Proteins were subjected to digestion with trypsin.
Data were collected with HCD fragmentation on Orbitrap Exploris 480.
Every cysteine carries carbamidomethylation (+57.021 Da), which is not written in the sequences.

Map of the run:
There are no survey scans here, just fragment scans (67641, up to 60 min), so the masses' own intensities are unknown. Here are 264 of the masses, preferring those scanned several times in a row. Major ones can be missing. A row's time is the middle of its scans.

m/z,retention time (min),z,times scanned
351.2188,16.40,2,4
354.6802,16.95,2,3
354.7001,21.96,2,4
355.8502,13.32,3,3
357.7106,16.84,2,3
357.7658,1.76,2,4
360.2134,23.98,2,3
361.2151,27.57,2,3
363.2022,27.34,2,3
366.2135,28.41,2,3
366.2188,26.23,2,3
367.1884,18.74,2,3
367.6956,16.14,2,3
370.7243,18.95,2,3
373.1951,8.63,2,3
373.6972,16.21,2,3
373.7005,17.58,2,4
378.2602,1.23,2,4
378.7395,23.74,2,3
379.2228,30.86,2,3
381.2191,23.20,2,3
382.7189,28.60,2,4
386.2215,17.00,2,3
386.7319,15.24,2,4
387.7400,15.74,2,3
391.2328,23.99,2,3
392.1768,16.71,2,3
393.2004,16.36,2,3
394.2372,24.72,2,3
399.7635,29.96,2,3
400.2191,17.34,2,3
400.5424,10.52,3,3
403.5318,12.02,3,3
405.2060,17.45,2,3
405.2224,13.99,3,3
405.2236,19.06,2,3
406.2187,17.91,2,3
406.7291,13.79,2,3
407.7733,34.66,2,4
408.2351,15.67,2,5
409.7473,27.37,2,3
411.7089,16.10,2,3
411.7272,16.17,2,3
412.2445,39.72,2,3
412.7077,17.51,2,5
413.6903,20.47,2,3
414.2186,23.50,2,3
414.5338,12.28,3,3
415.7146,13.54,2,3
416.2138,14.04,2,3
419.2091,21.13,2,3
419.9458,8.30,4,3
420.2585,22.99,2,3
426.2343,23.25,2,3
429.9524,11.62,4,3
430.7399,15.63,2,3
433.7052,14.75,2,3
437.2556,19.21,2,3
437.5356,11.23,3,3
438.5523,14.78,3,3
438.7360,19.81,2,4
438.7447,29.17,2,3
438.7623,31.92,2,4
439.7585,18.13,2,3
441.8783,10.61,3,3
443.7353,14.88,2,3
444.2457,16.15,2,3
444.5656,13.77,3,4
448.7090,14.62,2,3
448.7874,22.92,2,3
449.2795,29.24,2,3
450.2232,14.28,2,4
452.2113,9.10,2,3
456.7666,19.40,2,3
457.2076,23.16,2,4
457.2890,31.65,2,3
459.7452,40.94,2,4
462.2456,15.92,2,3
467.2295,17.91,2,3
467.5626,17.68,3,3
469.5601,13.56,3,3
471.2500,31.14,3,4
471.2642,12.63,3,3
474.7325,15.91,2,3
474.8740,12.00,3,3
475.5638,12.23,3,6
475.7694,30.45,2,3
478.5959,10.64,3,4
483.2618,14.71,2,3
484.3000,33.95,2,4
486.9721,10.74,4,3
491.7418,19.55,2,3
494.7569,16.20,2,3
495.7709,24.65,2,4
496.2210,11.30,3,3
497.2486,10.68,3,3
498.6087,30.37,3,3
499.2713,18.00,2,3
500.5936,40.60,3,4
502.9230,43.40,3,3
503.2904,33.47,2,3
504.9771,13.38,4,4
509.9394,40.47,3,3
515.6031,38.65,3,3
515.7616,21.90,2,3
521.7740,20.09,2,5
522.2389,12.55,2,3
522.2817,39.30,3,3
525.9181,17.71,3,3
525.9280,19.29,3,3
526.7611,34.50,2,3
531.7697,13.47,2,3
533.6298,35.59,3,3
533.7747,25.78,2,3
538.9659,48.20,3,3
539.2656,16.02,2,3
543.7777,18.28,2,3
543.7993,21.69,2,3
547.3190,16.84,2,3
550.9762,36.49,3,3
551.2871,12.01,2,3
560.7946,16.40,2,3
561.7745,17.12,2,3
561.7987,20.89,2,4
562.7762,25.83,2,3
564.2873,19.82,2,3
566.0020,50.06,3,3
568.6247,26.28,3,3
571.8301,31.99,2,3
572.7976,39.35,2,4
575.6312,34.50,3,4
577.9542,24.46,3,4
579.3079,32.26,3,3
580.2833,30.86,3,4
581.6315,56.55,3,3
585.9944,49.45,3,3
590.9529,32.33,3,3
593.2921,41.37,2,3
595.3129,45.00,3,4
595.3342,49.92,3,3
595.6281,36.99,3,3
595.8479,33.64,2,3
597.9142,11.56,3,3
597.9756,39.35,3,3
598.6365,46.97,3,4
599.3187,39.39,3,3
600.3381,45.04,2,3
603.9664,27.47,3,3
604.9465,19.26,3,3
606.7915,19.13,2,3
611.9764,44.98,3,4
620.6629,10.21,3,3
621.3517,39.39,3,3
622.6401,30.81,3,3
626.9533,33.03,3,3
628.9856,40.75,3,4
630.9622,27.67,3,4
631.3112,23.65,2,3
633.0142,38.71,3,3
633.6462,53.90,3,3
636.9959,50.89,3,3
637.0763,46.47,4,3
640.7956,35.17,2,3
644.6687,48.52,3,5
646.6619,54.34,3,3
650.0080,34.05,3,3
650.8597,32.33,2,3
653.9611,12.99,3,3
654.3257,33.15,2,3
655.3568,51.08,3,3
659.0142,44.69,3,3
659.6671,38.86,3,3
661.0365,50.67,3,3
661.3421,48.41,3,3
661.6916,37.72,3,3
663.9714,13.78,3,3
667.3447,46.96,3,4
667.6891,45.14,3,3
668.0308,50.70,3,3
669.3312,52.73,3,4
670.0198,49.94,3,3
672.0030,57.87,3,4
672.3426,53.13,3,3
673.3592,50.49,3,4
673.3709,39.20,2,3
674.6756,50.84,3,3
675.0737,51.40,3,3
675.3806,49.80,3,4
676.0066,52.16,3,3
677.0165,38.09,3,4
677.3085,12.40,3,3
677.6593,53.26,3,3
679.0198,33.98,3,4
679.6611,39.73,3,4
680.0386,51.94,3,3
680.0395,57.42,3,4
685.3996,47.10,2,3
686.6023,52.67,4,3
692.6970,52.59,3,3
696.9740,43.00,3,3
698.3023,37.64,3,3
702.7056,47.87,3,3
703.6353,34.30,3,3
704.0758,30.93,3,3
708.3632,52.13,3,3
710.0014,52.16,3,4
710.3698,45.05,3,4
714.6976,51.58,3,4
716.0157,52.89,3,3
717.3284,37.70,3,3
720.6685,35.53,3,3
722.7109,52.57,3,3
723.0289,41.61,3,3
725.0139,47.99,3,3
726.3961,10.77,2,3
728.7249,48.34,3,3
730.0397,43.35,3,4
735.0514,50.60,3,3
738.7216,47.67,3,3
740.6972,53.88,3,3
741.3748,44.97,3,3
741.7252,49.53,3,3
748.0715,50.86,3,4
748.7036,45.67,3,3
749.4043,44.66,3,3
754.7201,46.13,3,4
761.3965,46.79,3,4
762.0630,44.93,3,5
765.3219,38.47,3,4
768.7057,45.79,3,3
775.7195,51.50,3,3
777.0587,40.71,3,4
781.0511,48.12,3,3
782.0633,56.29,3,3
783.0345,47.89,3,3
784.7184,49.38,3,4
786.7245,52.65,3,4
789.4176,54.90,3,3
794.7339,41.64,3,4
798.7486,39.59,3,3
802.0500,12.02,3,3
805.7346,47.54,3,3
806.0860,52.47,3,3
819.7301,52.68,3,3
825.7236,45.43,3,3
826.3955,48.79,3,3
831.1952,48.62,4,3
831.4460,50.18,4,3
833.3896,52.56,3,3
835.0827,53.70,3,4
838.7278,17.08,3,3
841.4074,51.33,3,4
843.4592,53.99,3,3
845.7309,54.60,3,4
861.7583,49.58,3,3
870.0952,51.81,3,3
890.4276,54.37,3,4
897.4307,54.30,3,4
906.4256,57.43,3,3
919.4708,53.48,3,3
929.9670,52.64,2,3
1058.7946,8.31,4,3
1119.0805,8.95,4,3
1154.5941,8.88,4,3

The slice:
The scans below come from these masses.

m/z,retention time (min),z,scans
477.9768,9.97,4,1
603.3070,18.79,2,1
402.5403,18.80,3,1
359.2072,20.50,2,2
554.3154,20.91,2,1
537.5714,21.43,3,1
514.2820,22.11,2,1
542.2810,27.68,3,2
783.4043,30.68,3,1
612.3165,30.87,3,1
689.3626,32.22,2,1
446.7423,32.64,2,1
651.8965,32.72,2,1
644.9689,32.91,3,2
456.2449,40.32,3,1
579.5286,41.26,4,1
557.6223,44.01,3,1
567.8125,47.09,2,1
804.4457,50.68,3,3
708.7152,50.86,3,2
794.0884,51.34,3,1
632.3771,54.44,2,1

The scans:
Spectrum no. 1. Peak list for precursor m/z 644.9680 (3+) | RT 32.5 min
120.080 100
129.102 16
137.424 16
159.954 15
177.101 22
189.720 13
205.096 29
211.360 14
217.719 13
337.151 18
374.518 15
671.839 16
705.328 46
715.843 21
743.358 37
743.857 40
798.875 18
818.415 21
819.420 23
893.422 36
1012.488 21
Identified fragments:
ion	m/z
Imm-F	120.080
a2	177.101
b2	205.096
y6	705.328
y14++	743.358
y14++ M+1	743.857
y15-NH3++	798.875
y7	818.415
y7 M+1	819.420
y17++	893.422
y9	1012.488
Best match: FGDQGSDTLGHIAEVCAR
Probability: 90%

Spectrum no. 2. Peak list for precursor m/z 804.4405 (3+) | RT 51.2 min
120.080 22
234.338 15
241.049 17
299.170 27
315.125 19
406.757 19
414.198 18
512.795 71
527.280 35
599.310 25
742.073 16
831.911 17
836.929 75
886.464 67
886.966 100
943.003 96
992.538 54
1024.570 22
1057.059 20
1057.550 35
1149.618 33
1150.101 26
Identified fragments:
ion	m/z
Imm-F	120.080
b3	299.170
internal-GQE	315.125
y7++	406.757
internal-GQEV	414.198
y9++	512.795
b5	527.280
y15++	836.929
y16++	886.464
y16++ M+1	886.966
y17++	943.003
y18++	992.538
y9	1024.570
y19++	1057.059
y21++	1149.618
Best match: IGQEVIVSFLEGDPDRPIITGR
Probability: 90%

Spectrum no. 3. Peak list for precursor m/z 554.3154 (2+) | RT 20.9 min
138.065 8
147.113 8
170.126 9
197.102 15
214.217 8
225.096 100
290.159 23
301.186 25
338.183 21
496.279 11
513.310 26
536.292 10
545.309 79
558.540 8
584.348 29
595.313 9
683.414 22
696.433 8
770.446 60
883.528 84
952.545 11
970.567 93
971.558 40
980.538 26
Identified fragments:
ion	m/z
a2	197.102
b2	225.096
b3	338.183
y5-NH3	496.279
y5	513.310
parent-H2O++	545.309
y6	584.348
b6	595.313
y7	683.414
y8	770.446
y9	883.528
y10-H2O	952.545
y10	970.567
Best match: HSLSVAPIAGR
Probability: 99%

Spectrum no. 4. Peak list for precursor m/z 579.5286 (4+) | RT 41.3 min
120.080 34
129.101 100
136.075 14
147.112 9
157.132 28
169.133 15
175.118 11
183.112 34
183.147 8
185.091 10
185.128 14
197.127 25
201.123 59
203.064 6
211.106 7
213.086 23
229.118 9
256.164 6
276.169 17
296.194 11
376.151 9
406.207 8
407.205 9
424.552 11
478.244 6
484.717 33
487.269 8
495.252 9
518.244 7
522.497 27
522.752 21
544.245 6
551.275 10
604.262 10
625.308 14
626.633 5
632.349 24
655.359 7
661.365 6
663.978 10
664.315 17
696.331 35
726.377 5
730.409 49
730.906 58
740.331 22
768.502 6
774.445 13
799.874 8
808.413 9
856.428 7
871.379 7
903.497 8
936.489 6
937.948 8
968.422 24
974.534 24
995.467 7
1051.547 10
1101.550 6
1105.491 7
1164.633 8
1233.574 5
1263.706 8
Identified fragments:
ion	m/z
Imm-F	120.080
Imm-Y	136.075
y1	175.118
a2	201.123
b2-H2O	211.106
b2	229.118
internal-PDY	376.151
y3	407.205
y4	478.244
y8++	484.717
y12+++	495.252
y17++++	522.497
y17++++ M+1	522.752
y9-H2O++	544.245
b5	604.262
y5	625.308
y16+++	663.978
y16+++ M+1	664.315
y17+++	696.331
y6	740.331
y13++	799.874
y14++	856.428
y7	871.379
y15++	937.948
y8	968.422
y16++	995.467
y9	1105.491
y10	1233.574
Best match: EVPDYLDHIKHPMDFATMR
Probability: 99%

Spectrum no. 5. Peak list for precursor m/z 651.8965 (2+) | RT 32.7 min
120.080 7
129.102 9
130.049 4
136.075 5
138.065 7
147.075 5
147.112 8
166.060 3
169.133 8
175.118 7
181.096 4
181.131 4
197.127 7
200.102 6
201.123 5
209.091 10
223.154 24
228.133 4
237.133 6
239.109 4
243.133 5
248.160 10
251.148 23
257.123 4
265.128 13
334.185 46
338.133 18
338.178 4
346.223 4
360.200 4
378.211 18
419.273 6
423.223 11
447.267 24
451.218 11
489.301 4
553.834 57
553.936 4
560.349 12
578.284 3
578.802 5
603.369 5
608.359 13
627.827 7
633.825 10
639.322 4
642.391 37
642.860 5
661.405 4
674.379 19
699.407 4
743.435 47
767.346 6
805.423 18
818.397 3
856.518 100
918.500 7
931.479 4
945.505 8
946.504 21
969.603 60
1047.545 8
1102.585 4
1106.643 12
Identified fragments:
ion	m/z
a2	169.133
y1	175.118
b2	197.127
internal-HI-CO	223.154
internal-VH	237.133
internal-HI	251.148
b3	334.185
a4	419.273
b4	447.267
y10++	553.834
b5	560.349
y11++	603.369
y6	642.391
b6	661.405
y7	743.435
y8	856.518
y9	969.603
Best match: PVHILTPIASVR
Probability: 99%

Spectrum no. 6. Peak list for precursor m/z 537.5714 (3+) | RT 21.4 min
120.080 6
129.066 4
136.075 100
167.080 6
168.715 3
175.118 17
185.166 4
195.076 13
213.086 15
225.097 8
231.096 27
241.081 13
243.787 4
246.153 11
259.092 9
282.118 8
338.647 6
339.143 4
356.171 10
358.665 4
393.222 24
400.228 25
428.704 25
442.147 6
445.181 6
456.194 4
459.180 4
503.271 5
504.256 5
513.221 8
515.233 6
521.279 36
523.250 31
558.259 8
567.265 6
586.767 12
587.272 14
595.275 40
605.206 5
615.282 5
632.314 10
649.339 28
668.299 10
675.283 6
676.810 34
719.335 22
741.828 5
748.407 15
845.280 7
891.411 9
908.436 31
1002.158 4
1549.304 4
Identified fragments:
ion	m/z
Imm-F	120.080
Imm-Y	136.075
y1	175.118
internal-SH	225.097
a2	231.096
b2-H2O	241.081
y2	246.153
b2	259.092
internal-GSH	282.118
y3	393.222
internal-GSHC	442.147
internal-YGSH	445.181
y4-H2O	503.271
y4-NH3	504.256
y4	521.279
y8++	523.250
y9-NH3++	558.259
y10-NH3++	586.767
y10-NH3++ M+1	587.272
y10++	595.275
y5-NH3	632.314
y5	649.339
y11-NH3++	668.299
y11++	676.810
y6	748.407
b7-H2O	845.280
y7-NH3	891.411
y7	908.436
Best match: EEYGSHCVQQFAR
Probability: 99%

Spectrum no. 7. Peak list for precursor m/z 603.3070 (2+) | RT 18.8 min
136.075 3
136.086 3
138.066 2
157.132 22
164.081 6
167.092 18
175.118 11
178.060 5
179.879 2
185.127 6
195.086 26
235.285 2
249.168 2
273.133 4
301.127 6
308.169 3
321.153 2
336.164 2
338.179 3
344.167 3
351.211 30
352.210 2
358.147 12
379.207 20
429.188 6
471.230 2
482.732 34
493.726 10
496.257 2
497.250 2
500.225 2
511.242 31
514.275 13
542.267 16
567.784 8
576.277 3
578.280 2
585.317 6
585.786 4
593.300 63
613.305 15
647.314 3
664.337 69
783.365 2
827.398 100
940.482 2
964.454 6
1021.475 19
Identified fragments:
ion	m/z
Imm-Y	136.075
a2	157.132
internal-GH-CO	167.092
y1	175.118
b2	185.127
internal-GH	195.086
internal-HY-CO	273.133
internal-HY	301.127
internal-LGH	308.169
y2-NH3	321.153
y2	338.179
a4	351.211
internal-GHY	358.147
b4	379.207
internal-GHYA	429.188
internal-LGHY	471.230
y8++	482.732
y9++	511.242
a5	514.275
b5	542.267
y10++	567.784
y5-NH3	576.277
y5	593.300
b6	613.305
y6-NH3	647.314
y6	664.337
y7	827.398
y8	964.454
y9	1021.475
Best match: ALGHYAPGTYR
Probability: 99%

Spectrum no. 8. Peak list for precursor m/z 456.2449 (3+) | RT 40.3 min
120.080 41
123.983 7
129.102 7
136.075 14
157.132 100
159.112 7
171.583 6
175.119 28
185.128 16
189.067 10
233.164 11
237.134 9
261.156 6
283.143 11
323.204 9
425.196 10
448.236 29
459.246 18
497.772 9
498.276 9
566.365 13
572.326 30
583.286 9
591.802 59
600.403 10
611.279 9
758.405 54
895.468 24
Identified fragments:
ion	m/z
Imm-F	120.080
a2	157.132
y1	175.119
b2	185.128
internal-GM	189.067
internal-VH	237.134
internal-GMVH	425.196
y6++	448.236
y3	459.246
y7++	497.772
y7++ M+1	498.276
y4	572.326
y9-NH3++	583.286
y9++	591.802
y5	758.405
y6	895.468
Best match: AIGMVHWIFHR
Probability: 99%

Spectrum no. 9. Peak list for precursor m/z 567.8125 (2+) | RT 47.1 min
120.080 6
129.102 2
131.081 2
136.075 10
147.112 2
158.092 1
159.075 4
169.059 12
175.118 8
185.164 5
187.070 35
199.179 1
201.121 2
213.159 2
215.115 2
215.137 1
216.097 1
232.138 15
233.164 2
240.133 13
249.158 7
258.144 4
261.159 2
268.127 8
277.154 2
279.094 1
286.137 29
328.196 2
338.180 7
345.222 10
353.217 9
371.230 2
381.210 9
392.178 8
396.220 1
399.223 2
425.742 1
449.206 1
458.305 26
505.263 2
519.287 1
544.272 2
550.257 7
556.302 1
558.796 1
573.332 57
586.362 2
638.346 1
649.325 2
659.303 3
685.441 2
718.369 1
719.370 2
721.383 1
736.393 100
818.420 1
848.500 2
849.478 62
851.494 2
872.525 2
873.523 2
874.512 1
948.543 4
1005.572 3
Identified fragments:
ion	m/z
Imm-Y	136.075
y1-NH3	158.092
a2	159.075
b2-H2O	169.059
y1	175.118
internal-VL-CO	185.164
b2	187.070
internal-VL	213.159
y2-NH3	215.115
y2	232.138
internal-LY-CO	249.158
a3	258.144
b3-H2O	268.127
internal-LY	277.154
internal-YD	279.094
b3	286.137
y3-NH3	328.196
y3	345.222
b4-H2O	381.210
internal-LYD	392.178
b4	399.223
y4	458.305
internal-LYDL	505.263
b5-H2O	544.272
y5-NH3	556.302
y5	573.332
b6-H2O	659.303
y6-NH3	719.370
y6	736.393
y7	849.478
y8	948.543
y9	1005.572
Best match: EGVLYDLLGR
Probability: 99%

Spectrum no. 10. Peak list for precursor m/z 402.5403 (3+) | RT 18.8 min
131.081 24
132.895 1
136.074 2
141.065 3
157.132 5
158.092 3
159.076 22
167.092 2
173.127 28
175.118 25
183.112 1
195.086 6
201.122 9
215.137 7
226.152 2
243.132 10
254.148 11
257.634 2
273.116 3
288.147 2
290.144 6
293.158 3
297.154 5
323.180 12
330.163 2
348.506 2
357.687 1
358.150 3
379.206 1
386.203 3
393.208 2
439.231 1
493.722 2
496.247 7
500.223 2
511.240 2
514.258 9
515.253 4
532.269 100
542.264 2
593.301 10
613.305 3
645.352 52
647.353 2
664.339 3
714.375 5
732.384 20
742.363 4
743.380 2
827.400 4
The same neutral mass as scan 7, in a different charge state and at about the same time. The peaks in common include scan 7's b4, b5, b6, y1, y5, y6, y7 and y9++.
Identified fragments:
ion	m/z
Imm-Y	136.074
a2	157.132
y1-NH3	158.092
y1	175.118
y5-H2O++	288.147
y5++	297.154
b4	379.206
y3	439.231
y4	496.247
y9++	511.240
b5	542.264
y5	593.301
b6	613.305
y6	664.339
y7	827.400
Best match: ALGHYAPGTYR
Probability: 99%

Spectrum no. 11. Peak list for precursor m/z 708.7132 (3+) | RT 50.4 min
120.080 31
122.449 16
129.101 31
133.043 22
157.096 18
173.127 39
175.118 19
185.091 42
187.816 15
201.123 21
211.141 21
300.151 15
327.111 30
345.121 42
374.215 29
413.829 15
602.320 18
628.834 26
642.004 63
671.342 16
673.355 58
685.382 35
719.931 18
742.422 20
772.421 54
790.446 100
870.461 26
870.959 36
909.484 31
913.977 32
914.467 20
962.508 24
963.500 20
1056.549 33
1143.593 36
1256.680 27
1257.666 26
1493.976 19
Identified fragments:
ion	m/z
Imm-F	120.080
Imm-C(cam)	133.043
internal-SP-CO	157.096
a2	173.127
y1	175.118
internal-SP	185.091
b2	201.123
internal-PL	211.141
internal-ALD	300.151
internal-PSC-H2O	327.111
internal-PSC	345.121
y3	374.215
y5	602.320
y11++	628.834
y17+++	642.004
y6	673.355
y12++	685.382
y7	772.421
y14++	790.446
y15++	870.461
y15++ M+1	870.959
y8	909.484
y16++	913.977
y17++	962.508
y9	1056.549
y10	1143.593
y11	1256.680
Best match: ISPSCPLILSFHVALDQAR
Probability: 99%

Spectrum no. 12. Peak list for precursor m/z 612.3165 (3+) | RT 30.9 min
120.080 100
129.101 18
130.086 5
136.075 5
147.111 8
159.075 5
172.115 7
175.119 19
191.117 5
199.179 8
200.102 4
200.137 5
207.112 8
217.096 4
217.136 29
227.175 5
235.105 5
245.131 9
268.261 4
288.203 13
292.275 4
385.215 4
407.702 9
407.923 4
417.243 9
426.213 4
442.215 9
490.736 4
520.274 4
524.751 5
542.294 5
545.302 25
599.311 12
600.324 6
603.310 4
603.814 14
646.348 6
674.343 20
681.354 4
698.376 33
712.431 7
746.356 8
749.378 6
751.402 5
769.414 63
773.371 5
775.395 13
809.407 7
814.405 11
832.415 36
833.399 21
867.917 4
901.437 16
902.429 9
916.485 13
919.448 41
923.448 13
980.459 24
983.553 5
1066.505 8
Identified fragments:
ion	m/z
Imm-F	120.080
internal-GT	159.075
y1	175.119
internal-FS-CO	207.112
internal-FS-H2O	217.096
internal-FS	235.105
y2	288.203
b8++	385.215
y7-H2O++	407.702
y3	417.243
y9-H2O++	524.751
b5	542.294
y4	545.302
b6	599.311
y5	674.343
b7-NH3	681.354
b7	698.376
b8-H2O	751.402
b8	769.414
y6	775.395
y7-H2O	814.405
y7	832.415
y8-H2O	901.437
y8-NH3	902.429
b9	916.485
y8	919.448
y9	1066.505
Best match: KGQLDGVAFSGTEQELR
Probability: 99%

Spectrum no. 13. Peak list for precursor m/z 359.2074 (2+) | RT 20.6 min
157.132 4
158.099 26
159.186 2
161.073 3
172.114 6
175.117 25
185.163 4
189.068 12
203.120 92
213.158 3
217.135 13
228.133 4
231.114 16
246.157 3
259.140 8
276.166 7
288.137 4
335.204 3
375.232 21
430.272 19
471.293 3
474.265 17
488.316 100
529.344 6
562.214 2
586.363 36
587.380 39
Identified fragments:
ion	m/z
a2	161.073
y1	175.117
b2	189.068
internal-GVA	228.133
y2	246.157
b3	288.137
y4	430.272
y5	529.344
y6	586.363
Best match: MGVALAR
Probability: 95%

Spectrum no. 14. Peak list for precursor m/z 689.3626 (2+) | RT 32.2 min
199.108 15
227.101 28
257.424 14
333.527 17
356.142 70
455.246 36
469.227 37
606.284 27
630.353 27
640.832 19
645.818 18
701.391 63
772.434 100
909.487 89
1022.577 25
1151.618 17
Identified fragments:
ion	m/z
a2	199.108
b2	227.101
b3	356.142
y9++	455.246
b4	469.227
b5	606.284
y6	630.353
y12++	640.832
y7	701.391
y8	772.434
y9	909.487
y10	1022.577
y11	1151.618
Best match: PEELHAAALEAAR
Probability: 99%

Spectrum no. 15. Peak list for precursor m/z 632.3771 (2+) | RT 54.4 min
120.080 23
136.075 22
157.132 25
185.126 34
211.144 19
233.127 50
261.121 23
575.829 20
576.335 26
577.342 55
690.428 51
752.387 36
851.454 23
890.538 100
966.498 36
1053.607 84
Identified fragments:
ion	m/z
Imm-F	120.080
Imm-Y	136.075
internal-IA-CO	157.132
internal-IA	185.126
b2	211.144
internal-PY-CO	233.127
internal-PY	261.121
y10++	575.829
y10++ M+1	576.335
y5	577.342
y6	690.428
y8	890.538
y9	1053.607
Best match: IPYSLIAFIAR
Probability: 99%

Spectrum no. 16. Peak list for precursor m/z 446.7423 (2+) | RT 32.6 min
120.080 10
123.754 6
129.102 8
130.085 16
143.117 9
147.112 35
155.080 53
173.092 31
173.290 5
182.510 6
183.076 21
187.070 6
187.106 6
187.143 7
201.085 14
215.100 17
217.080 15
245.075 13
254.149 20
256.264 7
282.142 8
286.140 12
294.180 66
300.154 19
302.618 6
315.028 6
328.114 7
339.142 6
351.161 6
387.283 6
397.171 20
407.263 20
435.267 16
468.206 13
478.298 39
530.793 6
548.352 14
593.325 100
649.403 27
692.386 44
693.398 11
Identified fragments:
ion	m/z
Imm-F	120.080
y1-H2O	129.102
y1-NH3	130.085
y1	147.112
a2	173.092
b2-H2O	183.076
internal-DA	187.070
internal-VD-CO	187.106
b2	201.085
internal-VD	215.100
b3-H2O	282.142
internal-AVD	286.140
y2	294.180
b3	300.154
b4-H2O	397.171
y3	407.263
b5-H2O	468.206
y4	478.298
y5	593.325
Best match: EAVDALFK
Probability: 99%

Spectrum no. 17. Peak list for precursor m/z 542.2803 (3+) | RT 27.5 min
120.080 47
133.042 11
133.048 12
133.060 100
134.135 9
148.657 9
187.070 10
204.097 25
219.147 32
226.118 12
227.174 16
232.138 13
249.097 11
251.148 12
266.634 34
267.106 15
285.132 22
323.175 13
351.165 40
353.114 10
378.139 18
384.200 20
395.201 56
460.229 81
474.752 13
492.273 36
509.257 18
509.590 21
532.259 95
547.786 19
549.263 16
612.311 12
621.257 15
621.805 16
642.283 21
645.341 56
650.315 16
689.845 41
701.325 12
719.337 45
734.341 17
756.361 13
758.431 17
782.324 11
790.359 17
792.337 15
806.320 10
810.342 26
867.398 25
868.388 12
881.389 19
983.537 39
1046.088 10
Identified fragments:
ion	m/z
Imm-F	120.080
a2	219.147
internal-PQ	226.118
internal-IL	227.174
y2	232.138
internal-HE-H2O	249.097
internal-LH	251.148
y4++	266.634
internal-HE	267.106
internal-FH	285.132
y5++	323.175
b3	384.200
y3	395.201
y11+++	460.229
y8++	492.273
y12+++	509.257
y12+++ M+1	509.590
y4	532.259
y9-H2O++	547.786
y10-H2O++	612.311
b5	642.283
y5	645.341
y11++	689.845
y6	758.431
b7	867.398
y8	983.537
Best match: VFHEEPQILHYGR
Probability: 99%

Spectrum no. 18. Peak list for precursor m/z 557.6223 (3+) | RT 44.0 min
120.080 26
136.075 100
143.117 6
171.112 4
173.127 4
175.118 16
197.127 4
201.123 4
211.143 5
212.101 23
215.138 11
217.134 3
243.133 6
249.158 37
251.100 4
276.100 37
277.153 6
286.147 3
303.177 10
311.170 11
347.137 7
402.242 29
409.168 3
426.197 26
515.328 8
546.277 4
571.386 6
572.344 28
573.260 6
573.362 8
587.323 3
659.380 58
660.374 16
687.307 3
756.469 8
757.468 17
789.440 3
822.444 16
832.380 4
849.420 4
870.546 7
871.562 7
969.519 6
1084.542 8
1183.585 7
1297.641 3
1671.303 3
Identified fragments:
ion	m/z
Imm-F	120.080
Imm-Y	136.075
internal-GI-CO	143.117
internal-GI	171.112
y1	175.118
internal-PN	212.101
a2	249.158
internal-YS	251.100
b2	277.153
y2-NH3	286.147
y2	303.177
internal-PNV	311.170
y3	402.242
internal-PNVD	426.197
y4	515.328
y5	572.344
internal-PNVDF	573.260
b5	587.323
y6	659.380
y7	822.444
b7-NH3	832.380
b7	849.420
y8	969.519
y9	1084.542
y11	1297.641
Best match: LYPNVDFYSGIVQR
Probability: 99%

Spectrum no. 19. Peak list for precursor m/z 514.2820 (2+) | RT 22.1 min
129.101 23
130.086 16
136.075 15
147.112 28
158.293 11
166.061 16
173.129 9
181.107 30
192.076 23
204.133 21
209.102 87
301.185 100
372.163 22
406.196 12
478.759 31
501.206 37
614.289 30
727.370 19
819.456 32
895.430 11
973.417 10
Identified fragments:
ion	m/z
y1-H2O	129.101
y1-NH3	130.086
Imm-Y	136.075
y1	147.112
a2	181.107
y2	204.133
b2	209.102
y3	301.185
b3	372.163
internal-YEI	406.196
y8++	478.759
b4	501.206
b5	614.289
b6	727.370
y7	819.456
Best match: AHYEILPGK
Probability: 99%

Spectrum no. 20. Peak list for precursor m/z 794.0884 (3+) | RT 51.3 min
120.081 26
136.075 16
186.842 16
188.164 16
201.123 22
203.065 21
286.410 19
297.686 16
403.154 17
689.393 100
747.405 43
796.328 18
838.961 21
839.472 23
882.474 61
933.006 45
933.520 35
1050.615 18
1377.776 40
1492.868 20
Identified fragments: nothing assigned
Best match: none found

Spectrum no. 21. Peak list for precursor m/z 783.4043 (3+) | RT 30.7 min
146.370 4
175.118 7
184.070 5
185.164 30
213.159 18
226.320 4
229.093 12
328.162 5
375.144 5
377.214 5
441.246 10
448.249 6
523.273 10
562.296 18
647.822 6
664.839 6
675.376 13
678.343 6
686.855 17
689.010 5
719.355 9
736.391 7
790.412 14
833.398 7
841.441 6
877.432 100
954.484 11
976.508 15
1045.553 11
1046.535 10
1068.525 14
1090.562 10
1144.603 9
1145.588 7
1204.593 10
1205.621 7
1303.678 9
Identified fragments:
ion	m/z
y1	175.118
a2	185.164
b2	213.159
internal-NN	229.093
internal-VNN	328.162
y3	377.214
b4	441.246
y4	448.249
b9++	523.273
y5	562.296
y6	675.376
b12-NH3++	678.343
b12++	686.855
b13++	736.391
y7	790.412
y15++	841.441
y8	877.432
y17++	954.484
y9	976.508
b9	1045.553
y19++	1068.525
y10	1090.562
b10	1144.603
y11	1204.593
y12	1303.678
Best match: VLNNPEHLQVNNVSDLNATTR
Probability: 99%

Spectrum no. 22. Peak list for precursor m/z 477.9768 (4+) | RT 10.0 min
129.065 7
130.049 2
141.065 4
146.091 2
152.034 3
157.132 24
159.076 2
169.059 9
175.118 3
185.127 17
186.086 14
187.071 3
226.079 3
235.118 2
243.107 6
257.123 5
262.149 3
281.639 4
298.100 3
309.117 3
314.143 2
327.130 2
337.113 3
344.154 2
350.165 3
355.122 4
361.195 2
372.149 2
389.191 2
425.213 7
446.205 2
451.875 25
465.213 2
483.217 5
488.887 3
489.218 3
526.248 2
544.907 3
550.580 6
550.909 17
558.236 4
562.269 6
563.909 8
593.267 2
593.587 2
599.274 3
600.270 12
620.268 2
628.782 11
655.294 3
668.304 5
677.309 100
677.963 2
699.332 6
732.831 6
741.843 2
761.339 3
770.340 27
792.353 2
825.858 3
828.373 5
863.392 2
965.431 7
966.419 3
Identified fragments:
ion	m/z
internal-AG	129.065
a2	157.132
internal-GE-CO	159.076
internal-GE-H2O	169.059
y1	175.118
b2	185.127
internal-GQ	186.086
internal-GE	187.071
internal-PH	235.118
internal-GQG	243.107
internal-AGQ	257.123
y2	262.149
y4++	281.639
internal-AGQG	314.143
y5++	350.165
internal-GQGE	372.149
internal-PGPH	389.191
y3	425.213
y11+++	451.875
y7++	483.217
internal-PGPHH	526.248
y4	562.269
y16+++	599.274
y9++	600.270
y10-NH3++	620.268
y10++	628.782
internal-PGPHHE	655.294
y11-H2O++	668.304
y11++	677.309
y5	699.332
y12-H2O++	732.831
y13-H2O++	761.339
y13++	770.340
y14-NH3++	825.858
y6	828.373
y7	965.431
Best match: IAGQGEPGPHHEHHYSR
Probability: 99%

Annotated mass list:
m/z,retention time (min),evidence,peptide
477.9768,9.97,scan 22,IAGQGEPGPHHEHHYSR
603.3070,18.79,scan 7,ALGHYAPGTYR
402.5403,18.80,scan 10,ALGHYAPGTYR
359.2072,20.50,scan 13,MGVALAR
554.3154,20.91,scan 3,HSLSVAPIAGR
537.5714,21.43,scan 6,EEYGSHCVQQFAR
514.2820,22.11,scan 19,AHYEILPGK
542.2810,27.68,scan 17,VFHEEPQILHYGR
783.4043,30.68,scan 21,VLNNPEHLQVNNVSDLNATTR
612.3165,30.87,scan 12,KGQLDGVAFSGTEQELR
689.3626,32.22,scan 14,PEELHAAALEAAR
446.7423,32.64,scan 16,EAVDALFK
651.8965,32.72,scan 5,PVHILTPIASVR
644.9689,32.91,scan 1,FGDQGSDTLGHIAEVCAR
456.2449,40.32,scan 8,AIGMVHWIFHR
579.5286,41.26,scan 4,EVPDYLDHIKHPMDFATMR
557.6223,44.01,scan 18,LYPNVDFYSGIVQR
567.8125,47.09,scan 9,EGVLYDLLGR
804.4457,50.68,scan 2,IGQEVIVSFLEGDPDRPIITGR
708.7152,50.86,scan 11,ISPSCPLILSFHVALDQAR
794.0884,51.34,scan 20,unassigned
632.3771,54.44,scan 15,IPYSLIAFIAR